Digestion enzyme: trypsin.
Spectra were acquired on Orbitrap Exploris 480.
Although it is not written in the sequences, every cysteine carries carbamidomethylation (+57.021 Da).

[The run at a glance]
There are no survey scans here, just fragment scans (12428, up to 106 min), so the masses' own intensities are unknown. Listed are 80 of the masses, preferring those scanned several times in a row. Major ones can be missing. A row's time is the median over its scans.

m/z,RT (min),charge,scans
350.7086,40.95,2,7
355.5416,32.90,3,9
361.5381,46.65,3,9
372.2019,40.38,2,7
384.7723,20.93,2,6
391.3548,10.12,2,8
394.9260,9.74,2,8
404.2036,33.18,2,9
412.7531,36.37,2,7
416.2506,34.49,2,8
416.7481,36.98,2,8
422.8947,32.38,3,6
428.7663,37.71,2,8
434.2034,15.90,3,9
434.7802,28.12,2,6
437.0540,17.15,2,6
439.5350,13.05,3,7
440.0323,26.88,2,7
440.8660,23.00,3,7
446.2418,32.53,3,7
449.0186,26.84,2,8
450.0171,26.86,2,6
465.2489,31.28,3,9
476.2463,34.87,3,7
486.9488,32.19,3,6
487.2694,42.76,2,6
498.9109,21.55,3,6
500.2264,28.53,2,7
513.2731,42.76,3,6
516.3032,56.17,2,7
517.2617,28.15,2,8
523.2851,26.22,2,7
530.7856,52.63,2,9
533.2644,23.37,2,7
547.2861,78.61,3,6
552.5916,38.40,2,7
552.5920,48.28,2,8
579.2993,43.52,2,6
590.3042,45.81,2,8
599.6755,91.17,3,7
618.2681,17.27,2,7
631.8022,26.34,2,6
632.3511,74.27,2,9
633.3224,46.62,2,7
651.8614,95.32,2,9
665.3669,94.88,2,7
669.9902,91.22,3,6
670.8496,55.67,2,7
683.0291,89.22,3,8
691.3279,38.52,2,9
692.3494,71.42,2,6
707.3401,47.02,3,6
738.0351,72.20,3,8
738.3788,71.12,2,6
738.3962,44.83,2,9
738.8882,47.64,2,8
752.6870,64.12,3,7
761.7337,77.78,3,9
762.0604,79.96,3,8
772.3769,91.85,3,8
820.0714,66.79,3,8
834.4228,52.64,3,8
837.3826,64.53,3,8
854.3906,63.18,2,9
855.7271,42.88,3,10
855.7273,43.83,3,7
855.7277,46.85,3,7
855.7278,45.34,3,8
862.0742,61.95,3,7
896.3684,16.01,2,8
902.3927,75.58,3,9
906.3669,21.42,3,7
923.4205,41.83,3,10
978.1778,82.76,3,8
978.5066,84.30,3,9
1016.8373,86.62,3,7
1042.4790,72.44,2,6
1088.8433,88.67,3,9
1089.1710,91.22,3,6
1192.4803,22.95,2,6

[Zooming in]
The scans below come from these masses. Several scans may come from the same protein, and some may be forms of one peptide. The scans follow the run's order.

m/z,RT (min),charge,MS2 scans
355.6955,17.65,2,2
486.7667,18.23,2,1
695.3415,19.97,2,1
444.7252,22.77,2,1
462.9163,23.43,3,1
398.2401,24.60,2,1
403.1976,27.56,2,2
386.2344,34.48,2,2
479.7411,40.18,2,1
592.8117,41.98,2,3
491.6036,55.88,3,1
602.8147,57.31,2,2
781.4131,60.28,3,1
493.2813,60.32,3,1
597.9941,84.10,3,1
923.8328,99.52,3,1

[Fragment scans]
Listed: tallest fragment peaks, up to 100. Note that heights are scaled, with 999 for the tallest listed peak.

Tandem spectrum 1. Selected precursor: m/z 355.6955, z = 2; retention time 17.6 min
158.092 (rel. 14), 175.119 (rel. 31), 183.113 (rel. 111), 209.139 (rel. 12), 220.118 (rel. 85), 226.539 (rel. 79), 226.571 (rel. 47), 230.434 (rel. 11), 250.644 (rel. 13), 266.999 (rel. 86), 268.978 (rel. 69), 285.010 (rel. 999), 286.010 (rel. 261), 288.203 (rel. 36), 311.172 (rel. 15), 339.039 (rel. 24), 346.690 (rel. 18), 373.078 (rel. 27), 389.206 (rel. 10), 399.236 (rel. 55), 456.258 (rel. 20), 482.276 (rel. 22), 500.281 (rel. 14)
Marked peaks:
| m/z | ion |
|---|---|
| 346.690 | p-H2O^2 |
Leading candidate: GGKAYSK (40%)

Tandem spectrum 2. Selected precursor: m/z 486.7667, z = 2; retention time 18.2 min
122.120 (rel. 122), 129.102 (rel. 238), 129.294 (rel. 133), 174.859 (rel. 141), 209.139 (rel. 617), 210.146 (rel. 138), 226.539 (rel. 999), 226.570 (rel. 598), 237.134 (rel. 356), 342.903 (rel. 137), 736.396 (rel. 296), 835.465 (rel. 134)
Marked peaks:
| m/z | ion |
|---|---|
| 736.396 | y6 |
| 835.465 | y7 +V |
| 237.134 | b2 +HV |
| 209.139 | a2 |
Leading candidate: HVDISVRF (75%)

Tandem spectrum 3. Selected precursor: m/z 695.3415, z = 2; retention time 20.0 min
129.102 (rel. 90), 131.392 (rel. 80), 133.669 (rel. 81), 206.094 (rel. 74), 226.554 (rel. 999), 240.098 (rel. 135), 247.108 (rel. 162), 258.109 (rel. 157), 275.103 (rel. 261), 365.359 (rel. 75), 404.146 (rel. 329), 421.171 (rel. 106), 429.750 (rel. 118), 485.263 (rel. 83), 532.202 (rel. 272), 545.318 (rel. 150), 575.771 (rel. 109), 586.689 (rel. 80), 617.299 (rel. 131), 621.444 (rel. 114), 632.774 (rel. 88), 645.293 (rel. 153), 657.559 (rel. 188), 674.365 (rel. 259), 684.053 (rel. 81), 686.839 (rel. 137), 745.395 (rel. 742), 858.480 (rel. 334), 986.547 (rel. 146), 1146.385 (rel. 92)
Marked peaks:
| m/z | ion |
|---|---|
| 745.395 | y6 |
| 858.480 | y7 +L |
| 429.750 | y7^2 |
| 532.202 | b4 |
| 645.293 | b5 +L |
| 129.102 | y1-H2O |
| 617.299 | a5 |
| 686.839 | p-NH3^2 |
Leading candidate: [+42.0106]-EVM[+15.9949]NLMEQPIK (60%)

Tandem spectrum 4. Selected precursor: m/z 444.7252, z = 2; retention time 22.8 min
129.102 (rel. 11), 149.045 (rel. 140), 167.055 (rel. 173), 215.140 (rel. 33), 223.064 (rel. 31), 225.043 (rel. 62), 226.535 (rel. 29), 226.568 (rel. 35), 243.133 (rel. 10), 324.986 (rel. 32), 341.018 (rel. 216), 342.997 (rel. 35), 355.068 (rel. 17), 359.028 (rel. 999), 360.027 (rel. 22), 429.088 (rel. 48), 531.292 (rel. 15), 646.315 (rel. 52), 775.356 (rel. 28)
Marked peaks:
| m/z | ion |
|---|---|
| 531.292 | y4 |
| 646.315 | y5 +D |
| 775.356 | y6 +E |
| 243.133 | b2 +LE |
| 215.140 | a2 |
Leading candidate: LEDELNR (80%)

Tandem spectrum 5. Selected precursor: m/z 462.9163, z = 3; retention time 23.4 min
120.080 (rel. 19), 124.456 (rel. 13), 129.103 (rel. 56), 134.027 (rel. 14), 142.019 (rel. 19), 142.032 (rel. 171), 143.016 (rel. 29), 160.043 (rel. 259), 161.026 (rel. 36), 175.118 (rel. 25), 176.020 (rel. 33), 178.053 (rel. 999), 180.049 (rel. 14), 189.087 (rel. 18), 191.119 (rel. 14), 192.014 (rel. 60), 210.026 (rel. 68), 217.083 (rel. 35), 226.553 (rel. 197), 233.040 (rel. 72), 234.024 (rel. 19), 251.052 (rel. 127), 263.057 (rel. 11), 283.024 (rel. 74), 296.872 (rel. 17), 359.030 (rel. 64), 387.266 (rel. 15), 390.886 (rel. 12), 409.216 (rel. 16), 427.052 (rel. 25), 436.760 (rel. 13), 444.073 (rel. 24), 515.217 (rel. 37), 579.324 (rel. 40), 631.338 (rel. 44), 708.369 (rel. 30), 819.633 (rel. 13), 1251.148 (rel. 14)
Marked peaks:
| m/z | ion |
|---|---|
| 175.118 | y1 +R |
| 387.266 | y3 +IV |
| 631.338 | y5 +DE |
| 436.760 | y7^2 +LK |
| 515.217 | b4 |
Leading candidate: ENRDLKDEIVR (90%)

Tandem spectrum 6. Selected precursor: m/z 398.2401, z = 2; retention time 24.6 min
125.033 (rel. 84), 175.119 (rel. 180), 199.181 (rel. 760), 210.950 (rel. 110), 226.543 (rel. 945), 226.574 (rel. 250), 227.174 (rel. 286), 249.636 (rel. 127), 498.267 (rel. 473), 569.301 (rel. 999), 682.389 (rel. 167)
Marked peaks:
| m/z | ion |
|---|---|
| 175.119 | y1 +R |
| 498.267 | y4 +PPE |
| 249.636 | y4^2 |
| 569.301 | y5 +A |
| 682.389 | y6 +I |
| 227.174 | b2 +II |
| 199.181 | a2 |
Leading candidate: IIAPPER (80%)

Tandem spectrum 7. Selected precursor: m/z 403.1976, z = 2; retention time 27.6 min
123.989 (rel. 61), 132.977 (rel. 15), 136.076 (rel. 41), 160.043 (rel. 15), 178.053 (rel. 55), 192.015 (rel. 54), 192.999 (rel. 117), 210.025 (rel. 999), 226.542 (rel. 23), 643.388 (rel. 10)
Marked peaks: -
Leading candidate: no reliable match

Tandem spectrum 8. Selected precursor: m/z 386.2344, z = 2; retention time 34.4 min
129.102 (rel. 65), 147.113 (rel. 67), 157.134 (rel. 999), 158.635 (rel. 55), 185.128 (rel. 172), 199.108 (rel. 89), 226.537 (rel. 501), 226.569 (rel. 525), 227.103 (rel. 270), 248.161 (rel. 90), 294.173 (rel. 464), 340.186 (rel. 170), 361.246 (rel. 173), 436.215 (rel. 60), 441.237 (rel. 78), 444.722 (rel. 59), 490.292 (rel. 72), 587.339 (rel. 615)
Marked peaks:
| m/z | ion |
|---|---|
| 147.113 | y1 +K |
| 248.161 | y2 +T |
| 361.246 | y3 +L |
| 490.292 | y4 +E |
| 587.339 | y5 +P |
| 294.173 | y5^2 |
| 185.128 | b2 +AL |
| 129.102 | y1-H2O |
| 157.134 | a2 |
| 199.108 | internal PE-CO |
| 227.103 | internal PE |
| 340.186 | internal LPE |
| 441.237 | internal PELT |
Leading candidate: ALPELTK (60%); AIPELTK (35%)
I/L variants: identical fragment masses.

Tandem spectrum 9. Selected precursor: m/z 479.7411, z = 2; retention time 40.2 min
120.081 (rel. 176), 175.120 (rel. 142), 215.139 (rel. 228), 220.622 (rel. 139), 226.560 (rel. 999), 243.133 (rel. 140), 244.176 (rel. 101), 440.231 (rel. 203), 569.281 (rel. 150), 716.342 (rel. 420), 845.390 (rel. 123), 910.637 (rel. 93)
Marked peaks:
| m/z | ion |
|---|---|
| 175.120 | y1 +R |
| 440.231 | y3 +HQ |
| 569.281 | y4 +E |
| 716.342 | y5 +F |
| 845.390 | y6 +E |
| 243.133 | b2 +LE |
| 215.139 | a2 |
| 120.081 | imm(F) |
Leading candidate: LEFEHQR (99%)

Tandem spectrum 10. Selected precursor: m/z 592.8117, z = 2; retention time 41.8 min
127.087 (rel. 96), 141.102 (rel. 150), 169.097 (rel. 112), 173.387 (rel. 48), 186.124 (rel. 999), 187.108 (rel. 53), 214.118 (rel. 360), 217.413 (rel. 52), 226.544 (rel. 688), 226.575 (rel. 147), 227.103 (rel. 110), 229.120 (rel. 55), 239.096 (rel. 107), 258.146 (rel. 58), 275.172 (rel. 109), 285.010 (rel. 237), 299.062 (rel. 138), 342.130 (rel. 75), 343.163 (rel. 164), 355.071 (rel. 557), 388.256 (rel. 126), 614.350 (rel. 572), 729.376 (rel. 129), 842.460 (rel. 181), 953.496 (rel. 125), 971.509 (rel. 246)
Marked peaks:
| m/z | ion |
|---|---|
| 275.172 | y2 +QK |
| 388.256 | y3 +I |
| 614.350 | y5 +PE |
| 729.376 | y6 +D |
| 842.460 | y7 +I |
| 971.509 | y8 +E |
| 214.118 | b2 +NV |
| 343.163 | b3 +E |
| 258.146 | y2-NH3 |
| 953.496 | y8-H2O |
| 186.124 | a2 |
| 227.103 | internal PE |
| 229.120 | internal VE |
| 342.130 | internal DPE |
Leading candidate: NVEIDPEIQK (85%); NVELDPEIQK (10%)
I/L variants: identical fragment masses.

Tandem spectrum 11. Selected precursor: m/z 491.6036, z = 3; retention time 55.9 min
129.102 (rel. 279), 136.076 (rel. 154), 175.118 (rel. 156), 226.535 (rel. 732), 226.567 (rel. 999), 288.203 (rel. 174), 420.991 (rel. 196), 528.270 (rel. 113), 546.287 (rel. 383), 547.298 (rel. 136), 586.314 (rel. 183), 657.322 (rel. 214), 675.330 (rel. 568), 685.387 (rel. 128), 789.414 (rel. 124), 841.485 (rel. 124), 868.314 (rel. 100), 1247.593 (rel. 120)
Marked peaks:
| m/z | ion |
|---|---|
| 175.118 | y1 +R |
| 288.203 | y2 +L |
| 546.287 | y4 +EE |
| 675.330 | y5 +E |
| 586.314 | b5 |
| 685.387 | b6 +V |
| 657.322 | y5-H2O |
Leading candidate: NTKIEVLEEELR (99%)

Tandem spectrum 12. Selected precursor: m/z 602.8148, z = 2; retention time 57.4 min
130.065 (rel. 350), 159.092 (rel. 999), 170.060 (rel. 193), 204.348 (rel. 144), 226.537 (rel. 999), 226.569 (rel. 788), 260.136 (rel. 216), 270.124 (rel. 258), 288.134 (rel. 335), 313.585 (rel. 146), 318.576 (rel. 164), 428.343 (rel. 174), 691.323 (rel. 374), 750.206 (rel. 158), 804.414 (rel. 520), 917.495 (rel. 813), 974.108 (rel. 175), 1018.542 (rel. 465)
Marked peaks:
| m/z | ion |
|---|---|
| 260.136 | y4^2 |
| 917.495 | y7 +REL |
| 1018.542 | y8 +T |
| 288.134 | b2 +WT |
| 270.124 | b2-H2O |
| 159.092 | imm(W) |
Leading candidate: WTRELSAWR (90%)

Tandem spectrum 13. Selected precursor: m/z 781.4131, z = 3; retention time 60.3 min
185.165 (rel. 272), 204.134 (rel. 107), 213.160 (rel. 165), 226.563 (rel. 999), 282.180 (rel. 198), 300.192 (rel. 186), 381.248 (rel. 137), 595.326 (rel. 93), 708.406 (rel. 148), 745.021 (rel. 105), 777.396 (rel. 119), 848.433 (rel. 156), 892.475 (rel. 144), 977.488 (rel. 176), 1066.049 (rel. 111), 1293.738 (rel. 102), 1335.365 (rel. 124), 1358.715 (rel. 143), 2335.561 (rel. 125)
Marked peaks:
| m/z | ion |
|---|---|
| 204.134 | y2 +GK |
| 777.396 | y8 |
| 848.433 | y9 +A |
| 977.488 | y10 +E |
| 595.326 | y12^2 +IV |
| 892.475 | y18^2 |
| 213.160 | b2 +VL |
| 300.192 | b3 +S |
| 282.180 | b3-H2O |
| 381.248 | b4-H2O |
| 185.165 | a2 |
Leading candidate: VLSVCPSNKPAIVEAGGM[+15.9949]QALGK (90%)

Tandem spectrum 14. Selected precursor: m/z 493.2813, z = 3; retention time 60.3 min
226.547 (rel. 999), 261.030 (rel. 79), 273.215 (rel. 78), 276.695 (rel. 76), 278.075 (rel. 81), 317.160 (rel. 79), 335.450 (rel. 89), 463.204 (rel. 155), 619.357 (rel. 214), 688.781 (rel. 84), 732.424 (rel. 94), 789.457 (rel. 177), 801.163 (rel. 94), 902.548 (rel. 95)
Marked peaks:
| m/z | ion |
|---|---|
| 619.357 | y5 |
| 789.457 | y7 +GI |
| 902.548 | y8 +I |
| 463.204 | internal PNNH |
Leading candidate: LPNNHIGISFIPR (90%)

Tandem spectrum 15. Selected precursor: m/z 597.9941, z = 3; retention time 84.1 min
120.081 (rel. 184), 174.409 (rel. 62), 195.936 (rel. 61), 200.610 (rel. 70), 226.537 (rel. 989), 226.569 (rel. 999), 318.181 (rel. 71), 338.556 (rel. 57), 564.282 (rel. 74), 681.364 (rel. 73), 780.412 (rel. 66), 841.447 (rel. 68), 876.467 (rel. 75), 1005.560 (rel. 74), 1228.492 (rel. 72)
Marked peaks:
| m/z | ion |
|---|---|
| 564.282 | y4 |
| 876.467 | y7 +AQI |
| 681.364 | y11^2 |
| 318.181 | b3 +IGF |
| 120.081 | imm(F) |
Leading candidate: IGFIEEVKAQILEM[+15.9949]R (90%)

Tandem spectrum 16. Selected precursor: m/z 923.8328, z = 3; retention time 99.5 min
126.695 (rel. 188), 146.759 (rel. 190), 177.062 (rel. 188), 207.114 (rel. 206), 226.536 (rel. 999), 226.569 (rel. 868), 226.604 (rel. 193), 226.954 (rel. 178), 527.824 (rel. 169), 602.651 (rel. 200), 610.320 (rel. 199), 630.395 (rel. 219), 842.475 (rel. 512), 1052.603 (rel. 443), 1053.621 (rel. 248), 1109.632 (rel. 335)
Marked peaks:
| m/z | ion |
|---|---|
| 630.395 | y6 |
| 842.475 | y8 +PD |
| 1052.603 | y10 +PL |
| 1109.632 | y11 +G |
| 207.114 | a2 |
| 610.320 | internal PGLDNI |
Leading candidate: SFQPGLDNIIFVVETGPLPDLALGTR (60%)

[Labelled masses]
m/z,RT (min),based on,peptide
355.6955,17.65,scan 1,GGKAYSK (only a guess)
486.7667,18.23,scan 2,HVDISVRF (uncertain)
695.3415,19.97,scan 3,[+42.0106]-EVM[+15.9949]NLMEQPIK (uncertain)
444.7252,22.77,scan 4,LEDELNR (uncertain)
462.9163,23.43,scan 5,ENRDLKDEIVR
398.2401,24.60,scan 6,IIAPPER (uncertain)
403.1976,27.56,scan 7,unknown
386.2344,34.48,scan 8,ALPELTK (I or L uncertain)
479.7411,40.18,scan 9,LEFEHQR
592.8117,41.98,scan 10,NVEIDPEIQK
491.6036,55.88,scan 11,NTKIEVLEEELR
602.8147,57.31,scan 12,WTRELSAWR
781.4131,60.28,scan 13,VLSVCPSNKPAIVEAGGM[+15.9949]QALGK
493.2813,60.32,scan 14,LPNNHIGISFIPR
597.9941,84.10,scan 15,IGFIEEVKAQILEM[+15.9949]R
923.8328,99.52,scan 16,SFQPGLDNIIFVVETGPLPDLALGTR (uncertain)